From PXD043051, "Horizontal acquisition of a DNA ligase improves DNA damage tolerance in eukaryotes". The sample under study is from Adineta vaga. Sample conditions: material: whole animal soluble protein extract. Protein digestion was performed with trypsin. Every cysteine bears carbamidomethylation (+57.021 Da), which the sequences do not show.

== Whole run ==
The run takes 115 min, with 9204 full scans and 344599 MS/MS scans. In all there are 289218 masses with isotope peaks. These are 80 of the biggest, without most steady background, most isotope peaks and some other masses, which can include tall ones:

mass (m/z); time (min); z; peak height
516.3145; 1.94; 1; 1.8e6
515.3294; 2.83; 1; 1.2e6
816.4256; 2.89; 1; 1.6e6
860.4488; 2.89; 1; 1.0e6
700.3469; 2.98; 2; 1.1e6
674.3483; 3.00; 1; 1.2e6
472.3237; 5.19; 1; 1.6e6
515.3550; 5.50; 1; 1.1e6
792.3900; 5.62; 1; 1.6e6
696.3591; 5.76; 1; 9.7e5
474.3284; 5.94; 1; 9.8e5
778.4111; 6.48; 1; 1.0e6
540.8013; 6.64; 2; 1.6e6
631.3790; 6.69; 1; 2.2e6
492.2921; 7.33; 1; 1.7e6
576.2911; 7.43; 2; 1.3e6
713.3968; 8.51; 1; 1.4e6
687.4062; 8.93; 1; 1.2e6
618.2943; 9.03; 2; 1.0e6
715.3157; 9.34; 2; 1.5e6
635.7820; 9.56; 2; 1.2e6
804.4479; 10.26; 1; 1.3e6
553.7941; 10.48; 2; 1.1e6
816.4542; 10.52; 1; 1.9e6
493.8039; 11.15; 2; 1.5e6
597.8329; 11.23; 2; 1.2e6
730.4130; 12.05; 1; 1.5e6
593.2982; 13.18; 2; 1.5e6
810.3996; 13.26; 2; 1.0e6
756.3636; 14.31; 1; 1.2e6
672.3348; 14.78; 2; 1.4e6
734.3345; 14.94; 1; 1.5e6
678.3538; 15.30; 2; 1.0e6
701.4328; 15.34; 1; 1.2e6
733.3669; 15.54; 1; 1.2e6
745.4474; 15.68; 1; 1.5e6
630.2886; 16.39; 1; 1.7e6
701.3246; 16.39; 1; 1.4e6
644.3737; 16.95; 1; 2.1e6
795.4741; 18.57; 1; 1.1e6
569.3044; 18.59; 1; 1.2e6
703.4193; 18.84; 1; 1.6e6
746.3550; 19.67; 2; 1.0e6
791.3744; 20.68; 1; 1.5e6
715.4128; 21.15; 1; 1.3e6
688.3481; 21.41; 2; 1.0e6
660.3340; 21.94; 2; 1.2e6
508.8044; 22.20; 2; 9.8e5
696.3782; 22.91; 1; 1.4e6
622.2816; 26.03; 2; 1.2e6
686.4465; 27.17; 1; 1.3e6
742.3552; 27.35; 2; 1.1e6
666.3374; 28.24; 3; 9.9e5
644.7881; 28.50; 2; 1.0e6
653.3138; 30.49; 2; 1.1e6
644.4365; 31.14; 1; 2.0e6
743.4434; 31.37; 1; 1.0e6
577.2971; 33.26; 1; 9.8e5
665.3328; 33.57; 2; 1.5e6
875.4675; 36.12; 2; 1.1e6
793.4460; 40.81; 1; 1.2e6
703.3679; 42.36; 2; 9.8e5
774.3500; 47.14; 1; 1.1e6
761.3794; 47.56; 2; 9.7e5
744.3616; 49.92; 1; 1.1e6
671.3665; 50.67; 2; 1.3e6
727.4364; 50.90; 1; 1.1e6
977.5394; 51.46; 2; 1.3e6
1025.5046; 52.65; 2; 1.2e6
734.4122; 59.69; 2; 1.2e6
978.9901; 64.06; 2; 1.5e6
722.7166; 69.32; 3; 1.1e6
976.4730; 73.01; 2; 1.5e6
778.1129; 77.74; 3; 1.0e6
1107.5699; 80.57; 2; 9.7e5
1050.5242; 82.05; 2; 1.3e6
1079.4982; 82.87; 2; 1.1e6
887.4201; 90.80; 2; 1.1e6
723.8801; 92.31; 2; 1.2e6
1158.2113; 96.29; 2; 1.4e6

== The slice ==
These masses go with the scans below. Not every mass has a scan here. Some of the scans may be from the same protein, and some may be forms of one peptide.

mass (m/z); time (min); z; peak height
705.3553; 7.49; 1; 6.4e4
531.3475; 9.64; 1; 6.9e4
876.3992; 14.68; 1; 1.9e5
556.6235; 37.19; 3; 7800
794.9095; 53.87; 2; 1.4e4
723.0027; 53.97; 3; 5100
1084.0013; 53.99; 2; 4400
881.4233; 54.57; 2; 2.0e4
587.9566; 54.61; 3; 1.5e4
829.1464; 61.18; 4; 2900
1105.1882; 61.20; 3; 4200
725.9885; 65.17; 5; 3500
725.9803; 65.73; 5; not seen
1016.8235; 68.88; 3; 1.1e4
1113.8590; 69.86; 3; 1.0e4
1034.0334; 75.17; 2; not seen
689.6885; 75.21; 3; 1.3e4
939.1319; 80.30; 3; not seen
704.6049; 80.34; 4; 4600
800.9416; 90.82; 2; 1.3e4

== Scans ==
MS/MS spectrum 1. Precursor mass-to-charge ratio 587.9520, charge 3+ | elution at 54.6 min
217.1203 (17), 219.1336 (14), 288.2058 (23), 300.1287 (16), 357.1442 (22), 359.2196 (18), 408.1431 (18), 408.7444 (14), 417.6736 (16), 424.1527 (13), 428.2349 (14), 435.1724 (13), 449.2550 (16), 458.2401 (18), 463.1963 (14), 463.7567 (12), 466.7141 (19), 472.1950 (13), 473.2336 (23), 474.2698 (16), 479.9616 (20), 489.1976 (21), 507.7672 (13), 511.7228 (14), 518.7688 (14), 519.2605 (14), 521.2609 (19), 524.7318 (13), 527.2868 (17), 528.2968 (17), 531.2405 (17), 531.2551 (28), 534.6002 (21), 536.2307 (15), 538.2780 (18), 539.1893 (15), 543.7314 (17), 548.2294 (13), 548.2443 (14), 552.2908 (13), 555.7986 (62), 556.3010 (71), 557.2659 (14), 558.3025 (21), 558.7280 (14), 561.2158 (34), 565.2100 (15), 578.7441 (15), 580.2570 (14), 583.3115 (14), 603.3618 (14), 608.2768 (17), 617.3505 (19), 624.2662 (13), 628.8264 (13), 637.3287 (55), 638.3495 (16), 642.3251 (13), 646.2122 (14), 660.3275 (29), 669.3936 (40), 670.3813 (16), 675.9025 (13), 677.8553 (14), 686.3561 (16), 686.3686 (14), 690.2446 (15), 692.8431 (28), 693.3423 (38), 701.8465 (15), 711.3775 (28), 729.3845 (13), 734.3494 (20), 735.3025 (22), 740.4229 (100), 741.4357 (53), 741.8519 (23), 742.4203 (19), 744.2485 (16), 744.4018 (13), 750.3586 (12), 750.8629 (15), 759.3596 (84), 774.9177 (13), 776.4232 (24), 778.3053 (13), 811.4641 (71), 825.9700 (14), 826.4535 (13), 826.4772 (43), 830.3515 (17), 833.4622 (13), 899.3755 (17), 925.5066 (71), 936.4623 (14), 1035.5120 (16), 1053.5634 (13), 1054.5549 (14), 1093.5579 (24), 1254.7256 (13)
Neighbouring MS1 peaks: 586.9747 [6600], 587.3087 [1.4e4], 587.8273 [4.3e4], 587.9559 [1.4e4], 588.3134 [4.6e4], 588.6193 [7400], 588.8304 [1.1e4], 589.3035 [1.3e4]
Candidates:
- LMDEYGQNAALHMLR (99%)
Protein: a variant or close relative of Ankyrin (EDS130_LOCUS21676, A0A814REP4, Adineta ricciae)
Identified fragments:
m/z 288.2058: y2 +LR
m/z 556.3010: y4 +HM
m/z 669.3936: y5 +L
m/z 740.4229: y6 +A
m/z 811.4641: y7 +A
m/z 925.5066: y8 +N
m/z 1053.5634: y9 +Q
m/z 527.2868: y9^2
m/z 555.7986: y10^2 +G
m/z 637.3287: y11^2 +Y
m/z 701.8465: y12^2 +E
m/z 759.3596: y13^2 +D
m/z 489.1976: b4
m/z 518.7688: y9-NH3^2
m/z 1093.5579: y10-NH3
m/z 628.8264: y11-NH3^2
m/z 692.8431: y12-H2O^2
m/z 693.3423: y12-NH3^2
m/z 750.3586: y13-H2O^2
m/z 750.8629: y13-NH3^2
m/z 300.1287: GQN internal
m/z 408.1431: DEY internal
m/z 463.1963: YGQN internal

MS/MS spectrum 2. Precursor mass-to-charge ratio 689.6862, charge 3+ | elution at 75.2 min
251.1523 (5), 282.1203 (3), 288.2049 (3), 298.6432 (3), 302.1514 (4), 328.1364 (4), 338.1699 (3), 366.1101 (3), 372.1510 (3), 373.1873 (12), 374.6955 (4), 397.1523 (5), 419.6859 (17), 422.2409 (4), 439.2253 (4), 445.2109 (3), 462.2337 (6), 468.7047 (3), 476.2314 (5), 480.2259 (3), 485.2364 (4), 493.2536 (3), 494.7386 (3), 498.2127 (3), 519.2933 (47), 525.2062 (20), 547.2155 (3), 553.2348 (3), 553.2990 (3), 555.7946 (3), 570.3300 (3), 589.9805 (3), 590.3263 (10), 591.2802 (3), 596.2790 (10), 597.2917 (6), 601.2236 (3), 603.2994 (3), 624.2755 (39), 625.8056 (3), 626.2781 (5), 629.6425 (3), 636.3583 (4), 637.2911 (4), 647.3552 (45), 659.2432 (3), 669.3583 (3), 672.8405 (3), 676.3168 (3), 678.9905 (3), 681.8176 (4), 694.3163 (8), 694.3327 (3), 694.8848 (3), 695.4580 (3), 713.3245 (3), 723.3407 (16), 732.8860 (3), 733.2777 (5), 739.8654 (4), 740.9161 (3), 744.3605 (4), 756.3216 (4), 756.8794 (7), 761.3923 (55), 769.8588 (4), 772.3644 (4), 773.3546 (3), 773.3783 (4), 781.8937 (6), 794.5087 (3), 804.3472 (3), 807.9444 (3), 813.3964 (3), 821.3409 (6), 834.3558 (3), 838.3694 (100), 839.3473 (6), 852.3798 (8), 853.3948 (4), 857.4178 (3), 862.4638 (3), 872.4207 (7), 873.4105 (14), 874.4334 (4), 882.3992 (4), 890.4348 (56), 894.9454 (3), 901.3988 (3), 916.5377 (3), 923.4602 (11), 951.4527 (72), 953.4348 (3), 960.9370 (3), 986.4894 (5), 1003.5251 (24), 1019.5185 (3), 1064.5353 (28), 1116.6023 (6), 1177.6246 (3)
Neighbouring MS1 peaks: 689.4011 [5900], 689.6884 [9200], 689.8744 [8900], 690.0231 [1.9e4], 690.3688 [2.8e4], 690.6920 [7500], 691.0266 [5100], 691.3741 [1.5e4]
Candidates:
- SGHDQVVDILLENGAPFGAK (50%)
- SGHDQVVDLLLENGAPFGAK (50%)
These differ only by I and L, which have the same mass.
Protein: a variant or close relative of Ankyrin (EDS130_LOCUS21676, A0A814REP4, Adineta ricciae)
Identified fragments (first sequence):
m/z 422.2409: y4
m/z 519.2933: y5 +P
m/z 590.3263: y6 +A
m/z 647.3552: y7 +G
m/z 761.3923: y8 +N
m/z 890.4348: y9 +E
m/z 1003.5251: y10 +L
m/z 1116.6023: y11 +L
m/z 282.1203: b3 +SGH
m/z 397.1523: b4 +D
m/z 525.2062: b5 +Q
m/z 624.2755: b6 +V
m/z 723.3407: b7 +V
m/z 838.3694: b8 +D
m/z 419.6859: b8^2
m/z 951.4527: b9 +I
m/z 476.2314: b9^2
m/z 1064.5353: b10 +L
m/z 1177.6246: b11 +L
m/z 744.3605: y8-NH3
m/z 872.4207: y9-H2O
m/z 873.4105: y9-NH3
m/z 986.4894: y10-NH3
m/z 493.2536: y10-H2O^2
m/z 821.3409: b8-NH3
m/z 596.2790: a6
m/z 923.4602: a9
m/z 302.1514: PFG internal
m/z 372.1510: ENGA internal
m/z 373.1873: GAPF internal

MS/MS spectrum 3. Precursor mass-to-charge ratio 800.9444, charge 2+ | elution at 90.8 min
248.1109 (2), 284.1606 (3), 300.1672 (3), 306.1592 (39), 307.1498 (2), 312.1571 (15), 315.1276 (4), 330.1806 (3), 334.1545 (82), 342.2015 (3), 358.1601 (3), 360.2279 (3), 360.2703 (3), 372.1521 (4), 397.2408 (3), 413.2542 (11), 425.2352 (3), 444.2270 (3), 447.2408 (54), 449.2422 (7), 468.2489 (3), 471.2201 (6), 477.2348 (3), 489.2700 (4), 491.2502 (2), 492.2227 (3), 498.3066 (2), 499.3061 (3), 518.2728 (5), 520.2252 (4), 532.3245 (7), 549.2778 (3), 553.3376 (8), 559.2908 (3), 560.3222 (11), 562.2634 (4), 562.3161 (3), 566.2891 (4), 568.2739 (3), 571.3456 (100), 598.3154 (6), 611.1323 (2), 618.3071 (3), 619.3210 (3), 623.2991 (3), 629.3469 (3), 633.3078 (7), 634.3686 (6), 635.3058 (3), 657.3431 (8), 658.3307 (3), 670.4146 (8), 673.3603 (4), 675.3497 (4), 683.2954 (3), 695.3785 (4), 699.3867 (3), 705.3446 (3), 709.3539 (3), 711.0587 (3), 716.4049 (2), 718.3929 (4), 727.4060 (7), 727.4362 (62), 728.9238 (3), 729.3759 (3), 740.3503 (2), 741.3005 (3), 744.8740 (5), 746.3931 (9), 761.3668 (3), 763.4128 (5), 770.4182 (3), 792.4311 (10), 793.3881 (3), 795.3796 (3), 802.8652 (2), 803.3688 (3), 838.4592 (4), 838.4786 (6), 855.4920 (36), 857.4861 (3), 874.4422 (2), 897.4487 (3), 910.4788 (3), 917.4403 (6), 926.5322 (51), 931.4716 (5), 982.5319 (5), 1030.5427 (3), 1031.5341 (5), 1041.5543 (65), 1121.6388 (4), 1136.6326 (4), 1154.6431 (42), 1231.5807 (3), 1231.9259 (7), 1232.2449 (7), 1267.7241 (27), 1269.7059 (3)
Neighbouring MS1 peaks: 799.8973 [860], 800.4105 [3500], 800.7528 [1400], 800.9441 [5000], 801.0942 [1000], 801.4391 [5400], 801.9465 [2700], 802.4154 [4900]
Candidates:
- FWLIDAQGVPDVLK (50%)
- FWLIDAQGVPDVIK (50%)
These differ only by I and L, which have the same mass.
Protein: a variant or close relative of Ankyrin (EDS130_LOCUS21676, A0A814REP4, Adineta ricciae)
Identified fragments (first sequence):
m/z 571.3456: y5
m/z 670.4146: y6 +V
m/z 727.4362: y7 +G
m/z 855.4920: y8 +Q
m/z 926.5322: y9 +A
m/z 1041.5543: y10 +D
m/z 1154.6431: y11 +I
m/z 1267.7241: y12 +L
m/z 634.3686: y12^2
m/z 727.4060: y13^2 +W
m/z 334.1545: b2 +FW
m/z 447.2408: b3 +L
m/z 560.3222: b4 +I
m/z 675.3497: b5 +D
m/z 746.3931: b6 +A
m/z 874.4422: b7 +Q
m/z 931.4716: b8 +G
m/z 1030.5427: b9 +V
m/z 553.3376: y5-H2O
m/z 838.4592: y8-NH3
m/z 1136.6326: y11-H2O
m/z 718.3929: y13-H2O^2
m/z 657.3431: b5-H2O
m/z 306.1592: a2
m/z 792.4311: prec-NH3^2
m/z 312.1571: VPD internal
m/z 315.1276: DAQ internal
m/z 342.2015: LID internal
m/z 372.1521: DAQG internal
m/z 413.2542: WLI internal

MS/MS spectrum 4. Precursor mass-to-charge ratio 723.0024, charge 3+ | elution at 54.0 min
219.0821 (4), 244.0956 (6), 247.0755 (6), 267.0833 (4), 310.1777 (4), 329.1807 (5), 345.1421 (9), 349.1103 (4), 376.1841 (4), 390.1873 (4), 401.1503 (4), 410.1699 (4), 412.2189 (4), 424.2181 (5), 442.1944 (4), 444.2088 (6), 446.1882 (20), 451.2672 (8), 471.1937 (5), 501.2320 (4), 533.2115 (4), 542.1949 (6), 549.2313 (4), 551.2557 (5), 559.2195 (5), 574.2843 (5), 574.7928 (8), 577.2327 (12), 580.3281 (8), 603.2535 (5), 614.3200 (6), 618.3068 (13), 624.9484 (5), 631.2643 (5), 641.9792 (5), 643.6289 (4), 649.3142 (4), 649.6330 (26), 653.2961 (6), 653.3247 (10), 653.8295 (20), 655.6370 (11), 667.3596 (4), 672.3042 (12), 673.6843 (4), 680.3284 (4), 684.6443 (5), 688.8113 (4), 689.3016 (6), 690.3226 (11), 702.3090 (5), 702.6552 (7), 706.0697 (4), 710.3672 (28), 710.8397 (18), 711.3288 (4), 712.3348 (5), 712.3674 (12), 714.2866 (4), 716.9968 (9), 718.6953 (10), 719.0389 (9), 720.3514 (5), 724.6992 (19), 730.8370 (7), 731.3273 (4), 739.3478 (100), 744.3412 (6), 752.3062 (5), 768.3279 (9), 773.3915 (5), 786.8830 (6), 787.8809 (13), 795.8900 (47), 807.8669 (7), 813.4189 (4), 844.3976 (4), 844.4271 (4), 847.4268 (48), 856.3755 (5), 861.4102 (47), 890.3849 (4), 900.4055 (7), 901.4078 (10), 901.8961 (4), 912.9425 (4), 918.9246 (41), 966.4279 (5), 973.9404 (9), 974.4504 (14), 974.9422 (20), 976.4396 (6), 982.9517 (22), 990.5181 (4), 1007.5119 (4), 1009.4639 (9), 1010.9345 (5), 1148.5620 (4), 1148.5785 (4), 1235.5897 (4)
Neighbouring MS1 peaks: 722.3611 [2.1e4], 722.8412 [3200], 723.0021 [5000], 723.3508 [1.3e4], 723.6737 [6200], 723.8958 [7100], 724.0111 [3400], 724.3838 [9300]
Candidates:
- TTQDMLGDASSNVHMQYLR (99%)
Protein: a variant or close relative of Ankyrin (EDS130_LOCUS21676, A0A814REP4, Adineta ricciae)
Identified fragments:
m/z 451.2672: y3 +YLR
m/z 710.3672: y5 +MQ
m/z 847.4268: y6 +H
m/z 424.2181: y6^2
m/z 574.2843: y9^2 +SNV
m/z 653.3247: y11^2 +AS
m/z 710.8397: y12^2 +D
m/z 739.3478: y13^2 +G
m/z 795.8900: y14^2 +L
m/z 861.4102: y15^2 +M
m/z 918.9246: y16^2 +D
m/z 982.9517: y17^2 +Q
m/z 655.6370: y17^3
m/z 446.1882: b4
m/z 577.2327: b5 +M
m/z 730.8370: y13-NH3^2
m/z 786.8830: y14-H2O^2
m/z 973.9404: y17-H2O^2
m/z 974.4504: y17-NH3^2
m/z 559.2195: b5-H2O
m/z 672.3042: b6-H2O
m/z 549.2313: a5
m/z 716.9968: prec-H2O^3
m/z 219.0821: DM-CO internal
m/z 244.0956: QD internal
m/z 247.0755: DM internal
m/z 345.1421: TQD internal

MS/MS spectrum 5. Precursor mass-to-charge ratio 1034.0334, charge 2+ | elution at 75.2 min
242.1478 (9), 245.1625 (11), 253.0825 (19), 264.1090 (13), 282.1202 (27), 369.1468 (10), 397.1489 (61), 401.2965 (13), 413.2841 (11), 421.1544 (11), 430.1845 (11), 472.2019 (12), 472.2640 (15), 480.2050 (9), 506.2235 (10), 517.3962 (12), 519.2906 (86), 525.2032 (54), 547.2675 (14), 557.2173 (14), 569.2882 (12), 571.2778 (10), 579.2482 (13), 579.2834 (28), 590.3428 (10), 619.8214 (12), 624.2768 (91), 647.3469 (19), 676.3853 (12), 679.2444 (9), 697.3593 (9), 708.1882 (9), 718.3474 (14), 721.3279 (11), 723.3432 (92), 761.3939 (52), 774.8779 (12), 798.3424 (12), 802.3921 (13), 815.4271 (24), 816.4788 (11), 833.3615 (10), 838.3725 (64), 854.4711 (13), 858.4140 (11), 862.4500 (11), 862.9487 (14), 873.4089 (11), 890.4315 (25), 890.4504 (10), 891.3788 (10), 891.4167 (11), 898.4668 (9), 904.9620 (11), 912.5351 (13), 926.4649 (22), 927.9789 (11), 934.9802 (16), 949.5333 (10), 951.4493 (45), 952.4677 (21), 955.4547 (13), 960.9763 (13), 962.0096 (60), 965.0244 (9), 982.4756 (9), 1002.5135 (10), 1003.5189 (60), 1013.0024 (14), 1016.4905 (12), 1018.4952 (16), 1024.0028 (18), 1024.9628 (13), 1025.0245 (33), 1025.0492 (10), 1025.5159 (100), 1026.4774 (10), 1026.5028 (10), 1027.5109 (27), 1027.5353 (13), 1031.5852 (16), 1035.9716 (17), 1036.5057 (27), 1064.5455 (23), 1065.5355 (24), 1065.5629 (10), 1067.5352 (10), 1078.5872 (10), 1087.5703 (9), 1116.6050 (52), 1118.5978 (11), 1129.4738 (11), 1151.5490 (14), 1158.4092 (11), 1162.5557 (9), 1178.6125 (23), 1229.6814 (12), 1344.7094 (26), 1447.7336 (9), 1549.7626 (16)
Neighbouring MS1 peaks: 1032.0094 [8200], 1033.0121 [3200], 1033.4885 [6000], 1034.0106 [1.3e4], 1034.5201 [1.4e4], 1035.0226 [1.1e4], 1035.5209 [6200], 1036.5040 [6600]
Candidates:
- SGHDQVVDILLENGAPFGAK (50%)
- SGHDQVVDLLLENGAPFGAK (50%)
These differ only by I and L, which have the same mass.
Protein: a variant or close relative of Ankyrin (EDS130_LOCUS21676, A0A814REP4, Adineta ricciae)
Identified fragments (first sequence):
m/z 519.2906: y5
m/z 647.3469: y7 +GA
m/z 761.3939: y8 +N
m/z 890.4315: y9 +E
m/z 1003.5189: y10 +L
m/z 1116.6050: y11 +L
m/z 1229.6814: y12 +I
m/z 1344.7094: y13 +D
m/z 962.0096: y18^2
m/z 282.1202: b3 +SGH
m/z 397.1489: b4 +D
m/z 525.2032: b5 +Q
m/z 624.2768: b6 +V
m/z 723.3432: b7 +V
m/z 838.3725: b8 +D
m/z 951.4493: b9 +I
m/z 1064.5455: b10 +L
m/z 774.8779: b15^2
m/z 960.9763: b19^2
m/z 873.4089: y9-NH3
m/z 264.1090: b3-H2O
m/z 952.4677: b19-NH3^2
m/z 1025.0245: prec-H2O^2
m/z 1025.5159: prec-NH3^2

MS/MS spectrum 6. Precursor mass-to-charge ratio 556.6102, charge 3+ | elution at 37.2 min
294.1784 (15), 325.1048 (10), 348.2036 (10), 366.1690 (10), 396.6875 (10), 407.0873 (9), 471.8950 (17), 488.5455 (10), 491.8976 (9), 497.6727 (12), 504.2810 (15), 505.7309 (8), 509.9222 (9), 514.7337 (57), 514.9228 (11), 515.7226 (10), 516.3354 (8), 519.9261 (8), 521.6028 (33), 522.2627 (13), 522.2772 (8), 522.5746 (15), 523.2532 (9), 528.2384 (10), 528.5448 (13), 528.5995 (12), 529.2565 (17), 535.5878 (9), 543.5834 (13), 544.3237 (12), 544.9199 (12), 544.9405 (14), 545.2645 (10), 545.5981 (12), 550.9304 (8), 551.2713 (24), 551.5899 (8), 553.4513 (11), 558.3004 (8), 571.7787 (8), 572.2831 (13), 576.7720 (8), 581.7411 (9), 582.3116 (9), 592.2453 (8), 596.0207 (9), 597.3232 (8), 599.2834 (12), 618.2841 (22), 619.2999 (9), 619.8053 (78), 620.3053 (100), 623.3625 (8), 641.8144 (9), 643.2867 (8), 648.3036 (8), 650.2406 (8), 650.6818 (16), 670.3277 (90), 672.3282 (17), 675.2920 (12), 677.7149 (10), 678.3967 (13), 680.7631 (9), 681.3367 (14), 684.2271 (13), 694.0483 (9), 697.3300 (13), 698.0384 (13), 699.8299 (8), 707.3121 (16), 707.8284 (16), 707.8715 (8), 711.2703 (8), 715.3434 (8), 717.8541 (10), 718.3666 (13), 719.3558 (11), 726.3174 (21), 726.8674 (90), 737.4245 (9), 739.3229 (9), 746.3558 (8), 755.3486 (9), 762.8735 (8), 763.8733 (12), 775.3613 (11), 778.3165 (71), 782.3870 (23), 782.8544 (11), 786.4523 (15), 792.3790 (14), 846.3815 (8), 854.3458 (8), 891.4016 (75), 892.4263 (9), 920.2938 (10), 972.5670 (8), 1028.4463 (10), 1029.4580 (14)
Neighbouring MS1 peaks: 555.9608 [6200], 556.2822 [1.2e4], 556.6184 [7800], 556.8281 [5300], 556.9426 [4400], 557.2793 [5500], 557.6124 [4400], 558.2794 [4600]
Candidates:
- SQLTPLHLCAQEDR (99%)
Protein: a variant or close relative of Ankyrin (EDS130_LOCUS21676, A0A814REP4, Adineta ricciae)
Identified fragments:
m/z 618.2841: y5
m/z 778.3165: y6 +C
m/z 891.4016: y7 +L
m/z 514.7337: y8^2 +H
m/z 619.8053: y10^2 +PL
m/z 670.3277: y11^2 +T
m/z 726.8674: y12^2 +L
m/z 505.7309: y8-H2O^2
m/z 717.8541: y12-H2O^2
m/z 782.3870: y13-NH3^2
m/z 681.3367: b12-NH3^2
m/z 550.9304: prec-NH3^3
m/z 348.2036: PLH internal
m/z 620.3053: y10^2 13C

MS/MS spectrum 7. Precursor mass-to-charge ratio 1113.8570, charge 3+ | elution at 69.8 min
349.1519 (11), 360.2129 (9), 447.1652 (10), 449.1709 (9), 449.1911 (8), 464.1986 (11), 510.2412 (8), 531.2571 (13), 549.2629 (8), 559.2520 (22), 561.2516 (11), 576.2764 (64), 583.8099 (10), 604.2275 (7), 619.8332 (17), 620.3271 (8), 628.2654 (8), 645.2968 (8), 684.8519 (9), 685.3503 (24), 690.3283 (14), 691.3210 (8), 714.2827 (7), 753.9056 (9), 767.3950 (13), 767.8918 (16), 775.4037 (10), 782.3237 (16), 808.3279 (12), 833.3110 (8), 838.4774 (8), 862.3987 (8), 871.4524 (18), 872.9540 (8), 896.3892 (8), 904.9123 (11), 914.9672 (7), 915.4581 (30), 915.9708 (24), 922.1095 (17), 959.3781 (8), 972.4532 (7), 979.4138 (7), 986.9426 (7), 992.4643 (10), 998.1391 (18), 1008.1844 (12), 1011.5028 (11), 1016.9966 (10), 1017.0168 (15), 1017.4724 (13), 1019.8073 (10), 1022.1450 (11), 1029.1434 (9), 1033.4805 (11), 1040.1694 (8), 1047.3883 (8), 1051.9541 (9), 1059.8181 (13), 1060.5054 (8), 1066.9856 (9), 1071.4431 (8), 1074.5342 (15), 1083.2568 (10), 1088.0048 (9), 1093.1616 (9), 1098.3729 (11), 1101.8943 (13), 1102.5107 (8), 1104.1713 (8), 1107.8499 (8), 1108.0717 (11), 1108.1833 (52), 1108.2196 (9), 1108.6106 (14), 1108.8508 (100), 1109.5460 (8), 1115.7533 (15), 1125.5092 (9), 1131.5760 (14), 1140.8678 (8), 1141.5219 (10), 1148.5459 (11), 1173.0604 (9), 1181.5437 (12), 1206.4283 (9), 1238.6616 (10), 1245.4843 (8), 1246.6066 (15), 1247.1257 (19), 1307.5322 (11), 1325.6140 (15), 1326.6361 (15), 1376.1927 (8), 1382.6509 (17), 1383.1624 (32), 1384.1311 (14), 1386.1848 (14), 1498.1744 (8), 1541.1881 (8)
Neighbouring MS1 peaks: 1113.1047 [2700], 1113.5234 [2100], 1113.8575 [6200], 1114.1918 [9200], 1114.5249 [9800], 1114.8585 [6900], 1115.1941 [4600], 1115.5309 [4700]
Candidates:
- YNANINCQSQNGFSPLYMAAQENHLEVVK (45%)
- YNANINCQSQNGFSPLYMAAQENHIEVVK (45%)
These differ only by I and L, which have the same mass.
Protein: a variant or close relative of Ankyrin (EDS130_LOCUS21676, A0A814REP4, Adineta ricciae)
Identified fragments (first sequence):
m/z 838.4774: y7
m/z 583.8099: y10^2 +AQE
m/z 684.8519: y12^2 +MA
m/z 871.4524: y15^2 +PLY
m/z 914.9672: y16^2 +S
m/z 1017.0168: y18^2 +GF
m/z 1325.6140: y23^2
m/z 1382.6509: y24^2 +N
m/z 349.1519: b3 +YNA
m/z 576.2764: b5 +NI
m/z 690.3283: b6 +N
m/z 1307.5322: b11
m/z 1498.1744: b26^2
m/z 1173.0604: y21-NH3^2
m/z 559.2520: b5-NH3
m/z 833.3110: b7-NH3
m/z 1107.8499: prec-H2O^3
m/z 1108.1833: prec-NH3^3
m/z 1383.1624: y24^2 13C

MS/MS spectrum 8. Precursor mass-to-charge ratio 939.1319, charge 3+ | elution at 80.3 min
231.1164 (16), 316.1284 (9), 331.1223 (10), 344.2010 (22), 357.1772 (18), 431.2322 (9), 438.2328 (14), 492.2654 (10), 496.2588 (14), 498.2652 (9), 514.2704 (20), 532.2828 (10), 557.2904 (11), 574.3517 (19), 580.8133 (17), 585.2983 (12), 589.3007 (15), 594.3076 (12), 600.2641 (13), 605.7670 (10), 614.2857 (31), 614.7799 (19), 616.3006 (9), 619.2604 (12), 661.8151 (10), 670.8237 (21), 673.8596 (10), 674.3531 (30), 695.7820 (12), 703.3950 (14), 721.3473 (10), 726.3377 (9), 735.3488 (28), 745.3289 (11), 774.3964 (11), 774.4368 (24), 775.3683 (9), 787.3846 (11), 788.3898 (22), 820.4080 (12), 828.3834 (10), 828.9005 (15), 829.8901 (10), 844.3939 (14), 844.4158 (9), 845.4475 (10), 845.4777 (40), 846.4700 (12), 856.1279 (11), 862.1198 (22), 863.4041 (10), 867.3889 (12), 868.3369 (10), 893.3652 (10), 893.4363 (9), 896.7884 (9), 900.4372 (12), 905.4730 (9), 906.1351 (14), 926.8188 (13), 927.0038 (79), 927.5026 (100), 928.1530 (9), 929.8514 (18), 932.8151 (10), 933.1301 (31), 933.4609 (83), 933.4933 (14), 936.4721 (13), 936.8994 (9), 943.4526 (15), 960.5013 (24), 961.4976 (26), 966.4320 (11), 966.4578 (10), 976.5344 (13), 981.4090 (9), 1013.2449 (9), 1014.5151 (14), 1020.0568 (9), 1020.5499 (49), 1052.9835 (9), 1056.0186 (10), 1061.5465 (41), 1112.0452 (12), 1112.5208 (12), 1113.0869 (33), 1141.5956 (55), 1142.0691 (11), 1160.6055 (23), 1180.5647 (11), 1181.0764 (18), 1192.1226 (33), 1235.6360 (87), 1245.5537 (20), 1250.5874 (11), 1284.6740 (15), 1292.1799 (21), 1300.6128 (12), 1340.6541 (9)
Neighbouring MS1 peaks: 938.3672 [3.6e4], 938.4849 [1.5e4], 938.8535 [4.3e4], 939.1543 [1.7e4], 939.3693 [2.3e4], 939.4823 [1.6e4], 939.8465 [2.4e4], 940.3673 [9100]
Candidates:
- ENIVHNCVFNIEWVTDAAEKEVAK (99%)
Protein: a variant or close relative of Ankyrin (EDS130_LOCUS21676, A0A814REP4, Adineta ricciae)
Identified fragments:
m/z 574.3517: y5
m/z 703.3950: y6 +E
m/z 774.4368: y7 +A
m/z 845.4777: y8 +A
m/z 960.5013: y9 +D
m/z 1061.5465: y10 +T
m/z 1160.6055: y11 +V
m/z 580.8133: y11^2
m/z 673.8596: y12^2 +W
m/z 1112.0452: y19^2
m/z 1180.5647: y20^2 +H
m/z 820.4080: y21^3 +V
m/z 357.1772: b3 +ENI
m/z 867.3889: b7
m/z 966.4578: b8 +V
m/z 614.2857: b10^2 +FN
m/z 1340.6541: b11 +I
m/z 670.8237: b11^2
m/z 735.3488: b12^2 +E
m/z 828.3834: b13^2 +W
m/z 438.2328: b4-H2O
m/z 605.7670: b10-NH3^2
m/z 661.8151: b11-H2O^2
m/z 726.3377: b12-H2O^2
m/z 1112.5208: b19-H2O^2
m/z 933.1301: prec-H2O^3
m/z 933.4609: prec-NH3^3
m/z 961.4976: y9 13C
m/z 1181.0764: y20^2 13C

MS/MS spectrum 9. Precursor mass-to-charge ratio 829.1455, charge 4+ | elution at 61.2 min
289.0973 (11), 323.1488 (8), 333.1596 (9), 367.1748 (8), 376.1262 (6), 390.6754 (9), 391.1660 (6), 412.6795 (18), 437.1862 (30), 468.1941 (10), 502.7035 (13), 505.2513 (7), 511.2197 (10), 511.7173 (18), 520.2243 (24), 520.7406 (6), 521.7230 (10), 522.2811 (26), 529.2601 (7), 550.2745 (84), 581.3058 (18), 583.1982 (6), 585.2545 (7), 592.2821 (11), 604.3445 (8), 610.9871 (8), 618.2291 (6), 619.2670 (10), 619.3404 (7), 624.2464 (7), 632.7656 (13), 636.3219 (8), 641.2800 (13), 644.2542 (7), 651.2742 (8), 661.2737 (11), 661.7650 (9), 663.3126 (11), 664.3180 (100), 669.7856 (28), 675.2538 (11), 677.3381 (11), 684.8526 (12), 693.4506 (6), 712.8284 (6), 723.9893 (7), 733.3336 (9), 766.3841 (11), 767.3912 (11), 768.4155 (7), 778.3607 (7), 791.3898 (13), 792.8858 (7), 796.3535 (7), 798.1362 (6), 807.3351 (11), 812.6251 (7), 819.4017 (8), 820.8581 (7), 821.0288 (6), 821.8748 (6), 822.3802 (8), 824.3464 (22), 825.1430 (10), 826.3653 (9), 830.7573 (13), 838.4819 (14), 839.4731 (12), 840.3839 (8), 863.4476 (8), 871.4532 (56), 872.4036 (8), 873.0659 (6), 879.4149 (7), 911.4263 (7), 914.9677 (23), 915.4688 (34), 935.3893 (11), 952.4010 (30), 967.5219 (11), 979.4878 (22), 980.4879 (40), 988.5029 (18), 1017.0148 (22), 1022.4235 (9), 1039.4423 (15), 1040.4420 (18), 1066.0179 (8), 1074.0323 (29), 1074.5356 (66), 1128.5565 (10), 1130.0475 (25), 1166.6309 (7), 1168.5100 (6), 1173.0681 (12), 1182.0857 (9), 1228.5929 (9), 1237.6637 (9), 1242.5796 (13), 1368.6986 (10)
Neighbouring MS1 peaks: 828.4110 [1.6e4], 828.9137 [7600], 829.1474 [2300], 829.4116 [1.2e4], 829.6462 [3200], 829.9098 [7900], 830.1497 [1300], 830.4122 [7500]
Candidates:
- HNANINCQSQNGFSPLYMAAQENHIEVVK (99%)
Protein: a variant or close relative of Ankyrin (EDS130_LOCUS21676, A0A814REP4, Adineta ricciae)
Identified fragments:
m/z 838.4819: y7
m/z 967.5219: y8 +E
m/z 1166.6309: y10 +AQ
m/z 1237.6637: y11 +A
m/z 619.3404: y11^2
m/z 1368.6986: y12 +M
m/z 684.8526: y12^2
m/z 766.3841: y13^2 +Y
m/z 871.4532: y15^2 +PL
m/z 581.3058: y15^3
m/z 914.9677: y16^2 +S
m/z 988.5029: y17^2 +F
m/z 1017.0148: y18^2 +G
m/z 1074.0323: y19^2 +N
m/z 323.1488: b3 +HNA
m/z 437.1862: b4 +N
m/z 550.2745: b5 +I
m/z 664.3180: b6 +N
m/z 824.3464: b7 +C
m/z 412.6795: b7^2
m/z 952.4010: b8 +Q
m/z 1039.4423: b9 +S
m/z 520.2243: b9^2
m/z 641.2800: b11^2 +QN
m/z 669.7856: b12^2 +G
m/z 979.4878: y17-H2O^2
m/z 1173.0681: y21-NH3^2
m/z 935.3893: b8-NH3
m/z 468.1941: b8-NH3^2
m/z 1022.4235: b9-NH3
m/z 511.2197: b9-H2O^2
m/z 511.7173: b9-NH3^2
m/z 632.7656: b11-NH3^2
m/z 661.2737: b12-NH3^2
m/z 826.3653: b15-H2O^2
m/z 522.2811: a5
m/z 636.3219: a6
m/z 796.3535: a7
m/z 289.0973: CQ internal
m/z 505.2513: PLYM internal
m/z 915.4688: y16^2 13C
m/z 1040.4420: b9 13C
m/z 1074.5356: y19^2 13C

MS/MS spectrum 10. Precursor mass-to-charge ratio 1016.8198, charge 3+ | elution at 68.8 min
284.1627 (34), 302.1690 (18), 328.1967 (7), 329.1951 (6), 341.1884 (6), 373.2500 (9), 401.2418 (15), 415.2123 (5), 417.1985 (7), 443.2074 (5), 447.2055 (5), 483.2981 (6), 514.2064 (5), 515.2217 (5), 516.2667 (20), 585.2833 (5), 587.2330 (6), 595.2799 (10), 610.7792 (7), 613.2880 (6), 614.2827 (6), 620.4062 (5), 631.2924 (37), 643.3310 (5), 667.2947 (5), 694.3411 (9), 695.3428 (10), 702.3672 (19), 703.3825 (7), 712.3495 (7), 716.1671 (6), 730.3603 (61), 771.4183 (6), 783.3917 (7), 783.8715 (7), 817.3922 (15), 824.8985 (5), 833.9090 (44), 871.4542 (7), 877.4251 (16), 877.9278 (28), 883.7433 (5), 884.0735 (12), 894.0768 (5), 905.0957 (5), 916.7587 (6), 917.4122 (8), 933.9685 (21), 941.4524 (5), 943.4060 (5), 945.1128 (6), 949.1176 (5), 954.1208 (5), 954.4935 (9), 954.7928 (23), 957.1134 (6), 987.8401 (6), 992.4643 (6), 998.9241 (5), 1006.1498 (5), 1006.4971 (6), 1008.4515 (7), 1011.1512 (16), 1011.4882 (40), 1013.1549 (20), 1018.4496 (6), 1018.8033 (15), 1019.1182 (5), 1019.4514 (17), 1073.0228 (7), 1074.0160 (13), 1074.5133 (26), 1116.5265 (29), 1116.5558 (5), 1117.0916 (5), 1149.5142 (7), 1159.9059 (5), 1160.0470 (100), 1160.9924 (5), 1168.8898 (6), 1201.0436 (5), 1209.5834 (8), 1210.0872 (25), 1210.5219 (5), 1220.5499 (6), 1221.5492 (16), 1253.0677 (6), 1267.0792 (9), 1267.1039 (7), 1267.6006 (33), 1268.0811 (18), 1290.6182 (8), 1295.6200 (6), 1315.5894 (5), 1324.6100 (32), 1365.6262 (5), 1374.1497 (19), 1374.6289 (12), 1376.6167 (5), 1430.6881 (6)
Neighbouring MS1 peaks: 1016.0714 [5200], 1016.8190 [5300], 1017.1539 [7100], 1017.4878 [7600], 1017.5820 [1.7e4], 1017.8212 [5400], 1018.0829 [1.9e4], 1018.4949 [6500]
Candidates:
- STLVDDVSSDYLSPLHVASHCGNYNVAK (99%)
Protein: a variant or close relative of Ankyrin (EDS130_LOCUS21676, A0A814REP4, Adineta ricciae)
Identified fragments:
m/z 1149.5142: y10
m/z 1220.5499: y11 +A
m/z 610.7792: y11^2
m/z 833.9090: y15^2
m/z 877.4251: y16^2 +S
m/z 933.9685: y17^2 +L
m/z 1073.0228: y19^2 +DY
m/z 1116.5265: y20^2 +S
m/z 1160.0470: y21^2 +S
m/z 1209.5834: y22^2 +V
m/z 1267.1039: y23^2 +D
m/z 1324.6100: y24^2 +D
m/z 1374.1497: y25^2 +V
m/z 1430.6881: y26^2 +L
m/z 954.1208: y26^3
m/z 302.1690: b3 +STL
m/z 401.2418: b4 +V
m/z 516.2667: b5 +D
m/z 631.2924: b6 +D
m/z 730.3603: b7 +V
m/z 817.3922: b8 +S
m/z 1019.4514: b10 +SD
m/z 1295.6200: b12 +YL
m/z 824.8985: y15-H2O^2
m/z 1006.4971: y18-H2O^2
m/z 1315.5894: y24-H2O^2
m/z 1365.6262: y25-NH3^2
m/z 284.1627: b3-H2O
m/z 613.2880: b6-H2O
m/z 712.3495: b7-H2O
m/z 941.4524: b18-H2O^2
m/z 702.3672: a7
m/z 1267.6006: a12
m/z 1011.1512: prec-NH3^3
m/z 877.9278: y16^2 13C
m/z 1011.4882: prec-NH3^3 13C

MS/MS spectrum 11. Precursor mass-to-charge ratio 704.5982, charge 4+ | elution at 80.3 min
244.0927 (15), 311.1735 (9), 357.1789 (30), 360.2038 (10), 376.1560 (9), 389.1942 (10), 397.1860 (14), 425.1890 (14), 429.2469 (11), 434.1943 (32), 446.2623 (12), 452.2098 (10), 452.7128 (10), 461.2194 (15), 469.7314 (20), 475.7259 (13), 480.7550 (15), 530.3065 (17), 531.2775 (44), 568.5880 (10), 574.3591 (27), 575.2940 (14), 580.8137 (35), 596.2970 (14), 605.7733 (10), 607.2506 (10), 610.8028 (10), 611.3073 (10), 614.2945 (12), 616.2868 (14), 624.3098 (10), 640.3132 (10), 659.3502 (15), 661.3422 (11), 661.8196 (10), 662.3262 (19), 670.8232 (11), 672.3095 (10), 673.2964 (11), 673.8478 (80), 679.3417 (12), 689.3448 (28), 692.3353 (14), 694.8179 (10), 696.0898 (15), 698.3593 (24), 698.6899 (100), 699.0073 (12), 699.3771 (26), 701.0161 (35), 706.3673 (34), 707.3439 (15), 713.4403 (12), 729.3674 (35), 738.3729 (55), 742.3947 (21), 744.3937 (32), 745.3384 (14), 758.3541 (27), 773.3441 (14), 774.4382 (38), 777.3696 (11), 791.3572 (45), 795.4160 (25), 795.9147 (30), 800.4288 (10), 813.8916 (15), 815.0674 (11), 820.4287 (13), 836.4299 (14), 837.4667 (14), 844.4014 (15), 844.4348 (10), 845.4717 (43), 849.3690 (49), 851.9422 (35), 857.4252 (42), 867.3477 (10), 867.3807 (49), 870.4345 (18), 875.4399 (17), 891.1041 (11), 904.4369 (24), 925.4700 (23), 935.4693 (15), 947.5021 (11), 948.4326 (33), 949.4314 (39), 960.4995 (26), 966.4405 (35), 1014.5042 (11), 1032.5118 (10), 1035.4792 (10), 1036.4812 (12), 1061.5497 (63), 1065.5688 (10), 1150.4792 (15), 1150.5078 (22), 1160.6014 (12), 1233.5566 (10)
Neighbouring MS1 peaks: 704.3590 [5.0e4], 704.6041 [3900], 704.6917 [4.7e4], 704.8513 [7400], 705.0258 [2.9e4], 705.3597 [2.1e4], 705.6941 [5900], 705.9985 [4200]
The same neutral mass as scan 8, at another charge and at about the same time. The peaks in common include scan 8's y5, y7, y8, y9, y10, y11, y11^2 and y12^2.
Candidates:
- ENIVHNCVFNIEWVTDAAEKEVAK (99%)
Protein: a variant or close relative of Ankyrin (EDS130_LOCUS21676, A0A814REP4, Adineta ricciae)
Identified fragments:
m/z 446.2623: y4
m/z 574.3591: y5 +K
m/z 774.4382: y7 +AE
m/z 845.4717: y8 +A
m/z 960.4995: y9 +D
m/z 480.7550: y9^2
m/z 1061.5497: y10 +T
m/z 531.2775: y10^2
m/z 1160.6014: y11 +V
m/z 580.8137: y11^2
m/z 673.8478: y12^2 +W
m/z 738.3729: y13^2 +E
m/z 851.9422: y15^2 +NI
m/z 925.4700: y16^2 +F
m/z 244.0927: b2 +EN
m/z 357.1789: b3 +I
m/z 707.3439: b6 +VHN
m/z 867.3807: b7 +C
m/z 434.1943: b7^2
m/z 966.4405: b8 +V
m/z 670.8232: b11^2 +FNI
m/z 729.3674: y13-H2O^2
m/z 575.2940: b5-H2O
m/z 689.3448: b6-H2O
m/z 849.3690: b7-H2O
m/z 425.1890: b7-H2O^2
m/z 948.4326: b8-H2O
m/z 949.4314: b8-NH3
m/z 605.7733: b10-NH3^2
m/z 661.8196: b11-H2O^2

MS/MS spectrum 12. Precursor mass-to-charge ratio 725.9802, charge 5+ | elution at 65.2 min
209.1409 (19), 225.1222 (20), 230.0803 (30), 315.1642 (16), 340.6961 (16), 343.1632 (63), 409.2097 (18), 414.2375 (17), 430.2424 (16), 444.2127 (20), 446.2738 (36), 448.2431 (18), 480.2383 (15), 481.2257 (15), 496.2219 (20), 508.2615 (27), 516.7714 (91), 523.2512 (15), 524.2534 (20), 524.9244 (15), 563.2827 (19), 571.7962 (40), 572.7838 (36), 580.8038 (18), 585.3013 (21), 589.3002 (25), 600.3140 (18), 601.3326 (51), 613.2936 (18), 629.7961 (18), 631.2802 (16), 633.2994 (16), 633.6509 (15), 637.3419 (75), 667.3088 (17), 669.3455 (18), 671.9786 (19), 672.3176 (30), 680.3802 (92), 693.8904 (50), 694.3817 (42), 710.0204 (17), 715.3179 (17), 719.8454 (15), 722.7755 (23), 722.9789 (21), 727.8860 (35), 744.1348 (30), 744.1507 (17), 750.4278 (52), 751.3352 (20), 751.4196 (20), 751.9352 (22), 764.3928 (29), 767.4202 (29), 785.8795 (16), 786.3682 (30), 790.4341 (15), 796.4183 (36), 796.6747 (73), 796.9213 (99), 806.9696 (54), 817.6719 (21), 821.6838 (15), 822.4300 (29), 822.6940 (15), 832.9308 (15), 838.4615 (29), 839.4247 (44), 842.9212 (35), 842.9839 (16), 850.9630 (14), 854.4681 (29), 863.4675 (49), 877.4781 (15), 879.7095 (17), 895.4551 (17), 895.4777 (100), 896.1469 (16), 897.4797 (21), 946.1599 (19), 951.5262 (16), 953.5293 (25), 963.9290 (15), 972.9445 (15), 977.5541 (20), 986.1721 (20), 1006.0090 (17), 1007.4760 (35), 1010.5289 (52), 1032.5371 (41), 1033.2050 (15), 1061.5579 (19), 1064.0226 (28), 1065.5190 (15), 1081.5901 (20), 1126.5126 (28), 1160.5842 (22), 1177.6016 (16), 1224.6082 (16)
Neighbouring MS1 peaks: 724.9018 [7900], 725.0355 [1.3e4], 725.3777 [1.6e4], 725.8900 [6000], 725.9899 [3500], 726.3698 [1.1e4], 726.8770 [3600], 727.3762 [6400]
Candidates:
- NDLTPLHCAVHYNHGNVALLLLQHGASPHVTAR (99%)
Protein: a variant or close relative of Ankyrin (EDS130_LOCUS21676, A0A814REP4, Adineta ricciae)
Identified fragments:
m/z 446.2738: y4
m/z 680.3802: y6 +PH
m/z 340.6961: y6^2
m/z 767.4202: y7 +S
m/z 838.4615: y8 +A
m/z 895.4777: y9 +G
m/z 448.2431: y9^2
m/z 1032.5371: y10 +H
m/z 516.7714: y10^2
m/z 1160.5842: y11 +Q
m/z 580.8038: y11^2
m/z 637.3419: y12^2 +L
m/z 693.8904: y13^2 +L
m/z 750.4278: y14^2 +L
m/z 806.9696: y15^2 +L
m/z 977.5541: y19^2
m/z 1061.5579: y29^3
m/z 230.0803: b2 +ND
m/z 343.1632: b3 +L
m/z 444.2127: b4 +T
m/z 629.7961: b11^2
m/z 1007.4760: b18^2
m/z 671.9786: b18^3
m/z 1064.0226: b19^2 +L
m/z 877.4781: y9-H2O
m/z 508.2615: y10-NH3^2
m/z 571.7962: y11-H2O^2
m/z 523.2512: b5-H2O
m/z 315.1642: a3
m/z 672.3176: b18^3 13C

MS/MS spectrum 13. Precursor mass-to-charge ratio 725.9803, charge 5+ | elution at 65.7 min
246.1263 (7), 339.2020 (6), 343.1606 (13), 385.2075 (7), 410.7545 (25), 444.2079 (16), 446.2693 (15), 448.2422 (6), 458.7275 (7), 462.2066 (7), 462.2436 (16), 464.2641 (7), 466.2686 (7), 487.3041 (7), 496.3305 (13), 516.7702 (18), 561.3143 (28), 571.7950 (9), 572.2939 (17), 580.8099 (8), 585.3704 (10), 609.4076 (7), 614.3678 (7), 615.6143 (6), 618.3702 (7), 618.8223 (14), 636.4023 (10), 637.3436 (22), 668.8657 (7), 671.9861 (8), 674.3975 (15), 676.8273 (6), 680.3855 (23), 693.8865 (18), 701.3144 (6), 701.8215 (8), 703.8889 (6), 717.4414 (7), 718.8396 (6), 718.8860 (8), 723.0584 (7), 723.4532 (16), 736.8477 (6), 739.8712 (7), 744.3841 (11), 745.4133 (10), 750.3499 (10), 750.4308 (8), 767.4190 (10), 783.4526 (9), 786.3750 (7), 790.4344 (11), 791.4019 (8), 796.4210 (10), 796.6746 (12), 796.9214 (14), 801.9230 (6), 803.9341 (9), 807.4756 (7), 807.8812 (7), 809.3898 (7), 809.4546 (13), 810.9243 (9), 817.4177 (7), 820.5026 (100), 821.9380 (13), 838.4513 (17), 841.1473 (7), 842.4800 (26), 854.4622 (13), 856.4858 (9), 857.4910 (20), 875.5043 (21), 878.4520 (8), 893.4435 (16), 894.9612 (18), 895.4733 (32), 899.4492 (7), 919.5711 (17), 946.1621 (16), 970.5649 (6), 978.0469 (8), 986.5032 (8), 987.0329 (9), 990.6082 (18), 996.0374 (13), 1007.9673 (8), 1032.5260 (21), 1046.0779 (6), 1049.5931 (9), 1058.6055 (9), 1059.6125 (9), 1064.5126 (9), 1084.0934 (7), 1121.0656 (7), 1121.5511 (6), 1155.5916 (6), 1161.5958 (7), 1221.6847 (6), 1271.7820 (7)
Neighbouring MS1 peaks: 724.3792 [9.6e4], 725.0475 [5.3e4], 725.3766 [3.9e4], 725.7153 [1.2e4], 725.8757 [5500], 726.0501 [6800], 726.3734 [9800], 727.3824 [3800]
The same precursor as scan 12. The peaks in common include scan 12's y9, y9^2, y10, y10^2, y11^2, y12^2, y13^2 and y14^2.
Candidates:
- NDLTPLHCAVHYNHGNVALLLLQHGASPHVTAR (99%)
Protein: a variant or close relative of Ankyrin (EDS130_LOCUS21676, A0A814REP4, Adineta ricciae)
Identified fragments:
m/z 446.2693: y4
m/z 680.3855: y6 +PH
m/z 767.4190: y7 +S
m/z 838.4513: y8 +A
m/z 895.4733: y9 +G
m/z 448.2422: y9^2
m/z 1032.5260: y10 +H
m/z 516.7702: y10^2
m/z 580.8099: y11^2 +Q
m/z 637.3436: y12^2 +L
m/z 693.8865: y13^2 +L
m/z 750.4308: y14^2 +L
m/z 842.4800: y16^2 +AL
m/z 1046.0779: y20^2
m/z 343.1606: b3 +NDL
m/z 444.2079: b4 +T
m/z 791.4019: b7 +PLH
m/z 1121.5511: b10 +CAV
m/z 671.9861: b18^3
m/z 878.4520: y9-NH3
m/z 571.7950: y11-H2O^2
m/z 572.2939: y11-NH3^2

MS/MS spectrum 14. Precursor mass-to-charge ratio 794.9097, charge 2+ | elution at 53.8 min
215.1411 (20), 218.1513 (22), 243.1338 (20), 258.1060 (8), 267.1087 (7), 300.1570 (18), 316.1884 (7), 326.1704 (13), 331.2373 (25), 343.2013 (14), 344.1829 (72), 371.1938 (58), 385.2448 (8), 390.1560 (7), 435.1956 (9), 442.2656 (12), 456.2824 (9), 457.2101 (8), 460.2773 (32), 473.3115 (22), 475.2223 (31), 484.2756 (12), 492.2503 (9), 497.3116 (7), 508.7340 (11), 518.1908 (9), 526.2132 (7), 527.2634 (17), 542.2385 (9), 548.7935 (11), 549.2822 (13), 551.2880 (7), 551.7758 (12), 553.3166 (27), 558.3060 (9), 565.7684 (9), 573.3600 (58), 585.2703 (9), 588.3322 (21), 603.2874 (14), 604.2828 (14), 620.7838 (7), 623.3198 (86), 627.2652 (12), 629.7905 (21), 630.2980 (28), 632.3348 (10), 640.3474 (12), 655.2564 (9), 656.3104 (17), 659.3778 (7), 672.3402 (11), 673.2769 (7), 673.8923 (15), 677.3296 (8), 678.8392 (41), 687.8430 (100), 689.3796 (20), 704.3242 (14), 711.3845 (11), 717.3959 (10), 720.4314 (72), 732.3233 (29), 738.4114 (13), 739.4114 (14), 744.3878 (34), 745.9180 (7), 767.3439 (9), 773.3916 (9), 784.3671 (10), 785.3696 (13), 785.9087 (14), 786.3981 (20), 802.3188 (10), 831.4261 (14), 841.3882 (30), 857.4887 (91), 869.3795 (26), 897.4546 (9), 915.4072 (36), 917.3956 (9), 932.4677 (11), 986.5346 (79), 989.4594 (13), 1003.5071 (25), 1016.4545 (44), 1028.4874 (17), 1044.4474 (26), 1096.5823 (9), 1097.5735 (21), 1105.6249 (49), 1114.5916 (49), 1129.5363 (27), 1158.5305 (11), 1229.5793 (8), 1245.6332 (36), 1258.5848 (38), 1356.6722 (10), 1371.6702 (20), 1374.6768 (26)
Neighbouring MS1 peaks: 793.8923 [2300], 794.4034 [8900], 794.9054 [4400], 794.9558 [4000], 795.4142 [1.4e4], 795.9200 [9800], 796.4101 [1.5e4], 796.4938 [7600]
Candidates:
- TLEMQEHFIEIAK (99%)
Protein: a variant or close relative of Ankyrin (EDS130_LOCUS21676, A0A814REP4, Adineta ricciae)
Identified fragments:
m/z 218.1513: y2 +AK
m/z 331.2373: y3 +I
m/z 460.2773: y4 +E
m/z 573.3600: y5 +I
m/z 720.4314: y6 +F
m/z 857.4887: y7 +H
m/z 986.5346: y8 +E
m/z 1114.5916: y9 +Q
m/z 1245.6332: y10 +M
m/z 623.3198: y10^2
m/z 1374.6768: y11 +E
m/z 687.8430: y11^2
m/z 744.3878: y12^2 +L
m/z 215.1411: b2 +TL
m/z 344.1829: b3 +E
m/z 475.2223: b4 +M
m/z 603.2874: b5 +Q
m/z 732.3233: b6 +E
m/z 869.3795: b7 +H
m/z 435.1956: b7^2
m/z 1016.4545: b8 +F
m/z 508.7340: b8^2
m/z 1129.5363: b9 +I
m/z 1258.5848: b10 +E
m/z 629.7905: b10^2
m/z 1371.6702: b11 +I
m/z 442.2656: y4-H2O
m/z 1096.5823: y9-H2O
m/z 1097.5735: y9-NH3
m/z 548.7935: y9-H2O^2
m/z 549.2822: y9-NH3^2
m/z 1356.6722: y11-H2O
m/z 678.8392: y11-H2O^2
m/z 326.1704: b3-H2O
m/z 457.2101: b4-H2O
m/z 585.2703: b5-H2O
m/z 620.7838: b10-H2O^2
m/z 677.3296: b11-H2O^2
m/z 316.1884: a3
m/z 841.3882: a7
m/z 785.9087: prec-H2O^2
m/z 786.3981: prec-NH3^2
m/z 243.1338: LE internal
m/z 267.1087: EH internal
m/z 518.1908: EMQE internal
m/z 526.2132: MQEH internal
m/z 527.2634: EHFI internal
m/z 542.2385: QEHF internal
m/z 630.2980: b10^2 13C

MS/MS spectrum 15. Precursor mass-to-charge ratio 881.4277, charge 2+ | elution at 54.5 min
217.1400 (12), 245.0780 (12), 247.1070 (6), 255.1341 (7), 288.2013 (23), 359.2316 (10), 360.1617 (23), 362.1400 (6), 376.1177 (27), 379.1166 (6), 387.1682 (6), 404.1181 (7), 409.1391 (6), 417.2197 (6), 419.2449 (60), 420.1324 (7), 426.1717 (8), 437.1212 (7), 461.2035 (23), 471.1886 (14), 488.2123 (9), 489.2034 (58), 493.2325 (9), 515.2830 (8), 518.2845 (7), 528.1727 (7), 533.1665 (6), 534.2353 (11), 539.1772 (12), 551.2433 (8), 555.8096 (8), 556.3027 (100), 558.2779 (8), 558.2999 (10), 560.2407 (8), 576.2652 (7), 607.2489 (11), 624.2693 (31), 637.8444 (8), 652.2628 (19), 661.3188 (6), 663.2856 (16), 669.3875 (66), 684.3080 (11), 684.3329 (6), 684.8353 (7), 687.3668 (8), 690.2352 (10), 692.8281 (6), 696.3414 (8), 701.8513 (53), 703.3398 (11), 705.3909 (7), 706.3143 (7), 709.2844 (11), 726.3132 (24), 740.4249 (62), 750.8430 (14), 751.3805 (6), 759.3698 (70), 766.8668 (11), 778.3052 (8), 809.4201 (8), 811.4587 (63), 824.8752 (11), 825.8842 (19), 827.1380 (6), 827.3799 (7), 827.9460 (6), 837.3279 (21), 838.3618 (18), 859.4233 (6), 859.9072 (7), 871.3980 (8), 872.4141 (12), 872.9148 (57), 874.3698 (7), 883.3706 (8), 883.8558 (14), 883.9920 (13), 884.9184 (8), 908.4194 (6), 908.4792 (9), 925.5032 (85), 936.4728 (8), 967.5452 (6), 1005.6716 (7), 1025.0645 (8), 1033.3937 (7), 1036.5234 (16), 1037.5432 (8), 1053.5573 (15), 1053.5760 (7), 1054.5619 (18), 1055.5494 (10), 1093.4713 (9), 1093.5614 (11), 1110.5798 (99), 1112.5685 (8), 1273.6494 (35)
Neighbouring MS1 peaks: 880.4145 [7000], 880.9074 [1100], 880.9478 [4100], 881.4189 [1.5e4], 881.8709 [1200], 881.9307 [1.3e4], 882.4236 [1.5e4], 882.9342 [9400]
Same neutral mass as scan 1, at another charge and at about the same time. Recurring here: that scan's y4, y5, y6, y7, y8, y9, y12^2 and y13^2.
Candidates:
- LMDEYGQNAALHMLR (99%)
Protein: a variant or close relative of Ankyrin (EDS130_LOCUS21676, A0A814REP4, Adineta ricciae)
Identified fragments:
m/z 288.2013: y2 +LR
m/z 419.2449: y3 +M
m/z 556.3027: y4 +H
m/z 669.3875: y5 +L
m/z 740.4249: y6 +A
m/z 811.4587: y7 +A
m/z 925.5032: y8 +N
m/z 1053.5573: y9 +Q
m/z 1110.5798: y10 +G
m/z 1273.6494: y11 +Y
m/z 701.8513: y12^2 +E
m/z 759.3698: y13^2 +D
m/z 824.8752: y14^2 +M
m/z 360.1617: b3 +LMD
m/z 489.2034: b4 +E
m/z 652.2628: b5 +Y
m/z 709.2844: b6 +G
m/z 1093.4713: b10
m/z 908.4792: y8-NH3
m/z 1036.5234: y9-NH3
m/z 1093.5614: y10-NH3
m/z 750.8430: y13-NH3^2
m/z 471.1886: b4-H2O
m/z 217.1400: a2
m/z 461.2035: a4
m/z 624.2693: a5
m/z 872.4141: prec-H2O^2
m/z 872.9148: prec-NH3^2
m/z 245.0780: DE internal
m/z 376.1177: MDE internal
m/z 539.1772: MDEY internal
m/z 1054.5619: y9 13C

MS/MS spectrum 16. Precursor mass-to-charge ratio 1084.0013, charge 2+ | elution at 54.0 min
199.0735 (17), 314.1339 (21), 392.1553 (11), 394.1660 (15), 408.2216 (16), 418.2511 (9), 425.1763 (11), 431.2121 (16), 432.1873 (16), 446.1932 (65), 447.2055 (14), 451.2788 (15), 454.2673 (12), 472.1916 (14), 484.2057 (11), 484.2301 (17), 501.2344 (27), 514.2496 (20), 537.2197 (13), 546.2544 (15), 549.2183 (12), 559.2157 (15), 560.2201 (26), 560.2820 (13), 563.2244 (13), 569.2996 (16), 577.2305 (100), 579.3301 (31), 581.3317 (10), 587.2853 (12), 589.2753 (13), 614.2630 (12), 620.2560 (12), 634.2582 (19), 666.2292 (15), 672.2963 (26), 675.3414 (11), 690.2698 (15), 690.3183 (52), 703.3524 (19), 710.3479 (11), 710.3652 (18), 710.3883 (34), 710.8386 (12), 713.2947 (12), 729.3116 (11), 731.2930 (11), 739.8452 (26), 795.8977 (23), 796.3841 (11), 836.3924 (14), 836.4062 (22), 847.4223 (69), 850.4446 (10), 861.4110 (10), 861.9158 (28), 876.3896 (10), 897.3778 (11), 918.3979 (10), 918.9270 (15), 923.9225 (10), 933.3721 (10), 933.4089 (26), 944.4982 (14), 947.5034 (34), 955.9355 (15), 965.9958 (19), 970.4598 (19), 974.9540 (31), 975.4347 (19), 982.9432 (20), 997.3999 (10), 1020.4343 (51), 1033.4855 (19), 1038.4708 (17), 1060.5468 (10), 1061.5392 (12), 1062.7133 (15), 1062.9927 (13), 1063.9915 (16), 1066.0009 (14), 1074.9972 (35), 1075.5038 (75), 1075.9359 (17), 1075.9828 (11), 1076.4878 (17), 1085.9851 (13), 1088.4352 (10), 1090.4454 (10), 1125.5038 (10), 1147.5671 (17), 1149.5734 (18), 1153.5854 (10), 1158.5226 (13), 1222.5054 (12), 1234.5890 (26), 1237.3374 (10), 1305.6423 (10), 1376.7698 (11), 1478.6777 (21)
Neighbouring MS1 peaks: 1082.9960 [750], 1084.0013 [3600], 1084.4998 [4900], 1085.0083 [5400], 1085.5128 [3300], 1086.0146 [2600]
The same neutral mass as scan 4, at another charge and at about the same time. The peaks in common include scan 4's b5, y5, y6, y12^2, y14^2, y15^2, y16^2 and y17^2.
Candidates:
- TTQDMLGDASSNVHMQYLR (99%)
Protein: a variant or close relative of Ankyrin (EDS130_LOCUS21676, A0A814REP4, Adineta ricciae)
Identified fragments:
m/z 579.3301: y4
m/z 710.3652: y5 +M
m/z 847.4223: y6 +H
m/z 1060.5468: y8 +NV
m/z 1147.5671: y9 +S
m/z 1234.5890: y10 +S
m/z 1305.6423: y11 +A
m/z 710.8386: y12^2 +D
m/z 795.8977: y14^2 +LG
m/z 861.4110: y15^2 +M
m/z 918.9270: y16^2 +D
m/z 982.9432: y17^2 +Q
m/z 1033.4855: y18^2 +T
m/z 446.1932: b4
m/z 577.2305: b5 +M
m/z 690.3183: b6 +L
m/z 933.4089: b9 +GDA
m/z 1020.4343: b10 +S
m/z 729.3116: b14^2
m/z 314.1339: b3-NH3
m/z 559.2157: b5-H2O
m/z 672.2963: b6-H2O
m/z 1090.4454: b11-NH3
m/z 1074.9972: prec-H2O^2
m/z 1075.5038: prec-NH3^2

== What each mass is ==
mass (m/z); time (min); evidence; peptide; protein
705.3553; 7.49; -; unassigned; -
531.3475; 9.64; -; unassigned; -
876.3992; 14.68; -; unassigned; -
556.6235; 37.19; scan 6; SQLTPLHLCAQEDR; a variant or close relative of Ankyrin (A0A814REP4)
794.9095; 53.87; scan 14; TLEMQEHFIEIAK; a variant or close relative of Ankyrin (A0A814REP4)
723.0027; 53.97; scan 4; TTQDMLGDASSNVHMQYLR; a variant or close relative of Ankyrin (A0A814REP4)
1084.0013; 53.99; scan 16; TTQDMLGDASSNVHMQYLR; a variant or close relative of Ankyrin (A0A814REP4)
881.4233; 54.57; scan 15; LMDEYGQNAALHMLR; a variant or close relative of Ankyrin (A0A814REP4)
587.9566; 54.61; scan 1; LMDEYGQNAALHMLR; a variant or close relative of Ankyrin (A0A814REP4)
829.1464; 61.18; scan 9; HNANINCQSQNGFSPLYMAAQENHIEVVK; a variant or close relative of Ankyrin (A0A814REP4)
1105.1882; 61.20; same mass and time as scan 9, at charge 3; HNANINCQSQNGFSPLYMAAQENHIEVVK; a variant or close relative of Ankyrin (A0A814REP4)
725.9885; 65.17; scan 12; NDLTPLHCAVHYNHGNVALLLLQHGASPHVTAR; a variant or close relative of Ankyrin (A0A814REP4)
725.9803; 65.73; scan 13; NDLTPLHCAVHYNHGNVALLLLQHGASPHVTAR; a variant or close relative of Ankyrin (A0A814REP4)
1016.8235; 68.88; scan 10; STLVDDVSSDYLSPLHVASHCGNYNVAK; a variant or close relative of Ankyrin (A0A814REP4)
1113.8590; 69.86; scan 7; YNANINCQSQNGFSPLYMAAQENHLEVVK (I or L uncertain); a variant or close relative of Ankyrin (A0A814REP4)
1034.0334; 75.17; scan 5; SGHDQVVDILLENGAPFGAK (I or L uncertain); a variant or close relative of Ankyrin (A0A814REP4)
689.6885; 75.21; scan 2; SGHDQVVDILLENGAPFGAK (I or L uncertain); a variant or close relative of Ankyrin (A0A814REP4)
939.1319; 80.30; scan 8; ENIVHNCVFNIEWVTDAAEKEVAK; a variant or close relative of Ankyrin (A0A814REP4)
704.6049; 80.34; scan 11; ENIVHNCVFNIEWVTDAAEKEVAK; a variant or close relative of Ankyrin (A0A814REP4)
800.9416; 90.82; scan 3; FWLIDAQGVPDVLK (I or L uncertain); a variant or close relative of Ankyrin (A0A814REP4)

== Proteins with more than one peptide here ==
- Scans 1, 2, 3, 4, 5, 6, 7, 8, 9, 10, 11, 12, 13, 14, 15 and 16: 11 peptides of Ankyrin (EDS130_LOCUS21676, A0A814REP4, Adineta ricciae) or of its close relatives.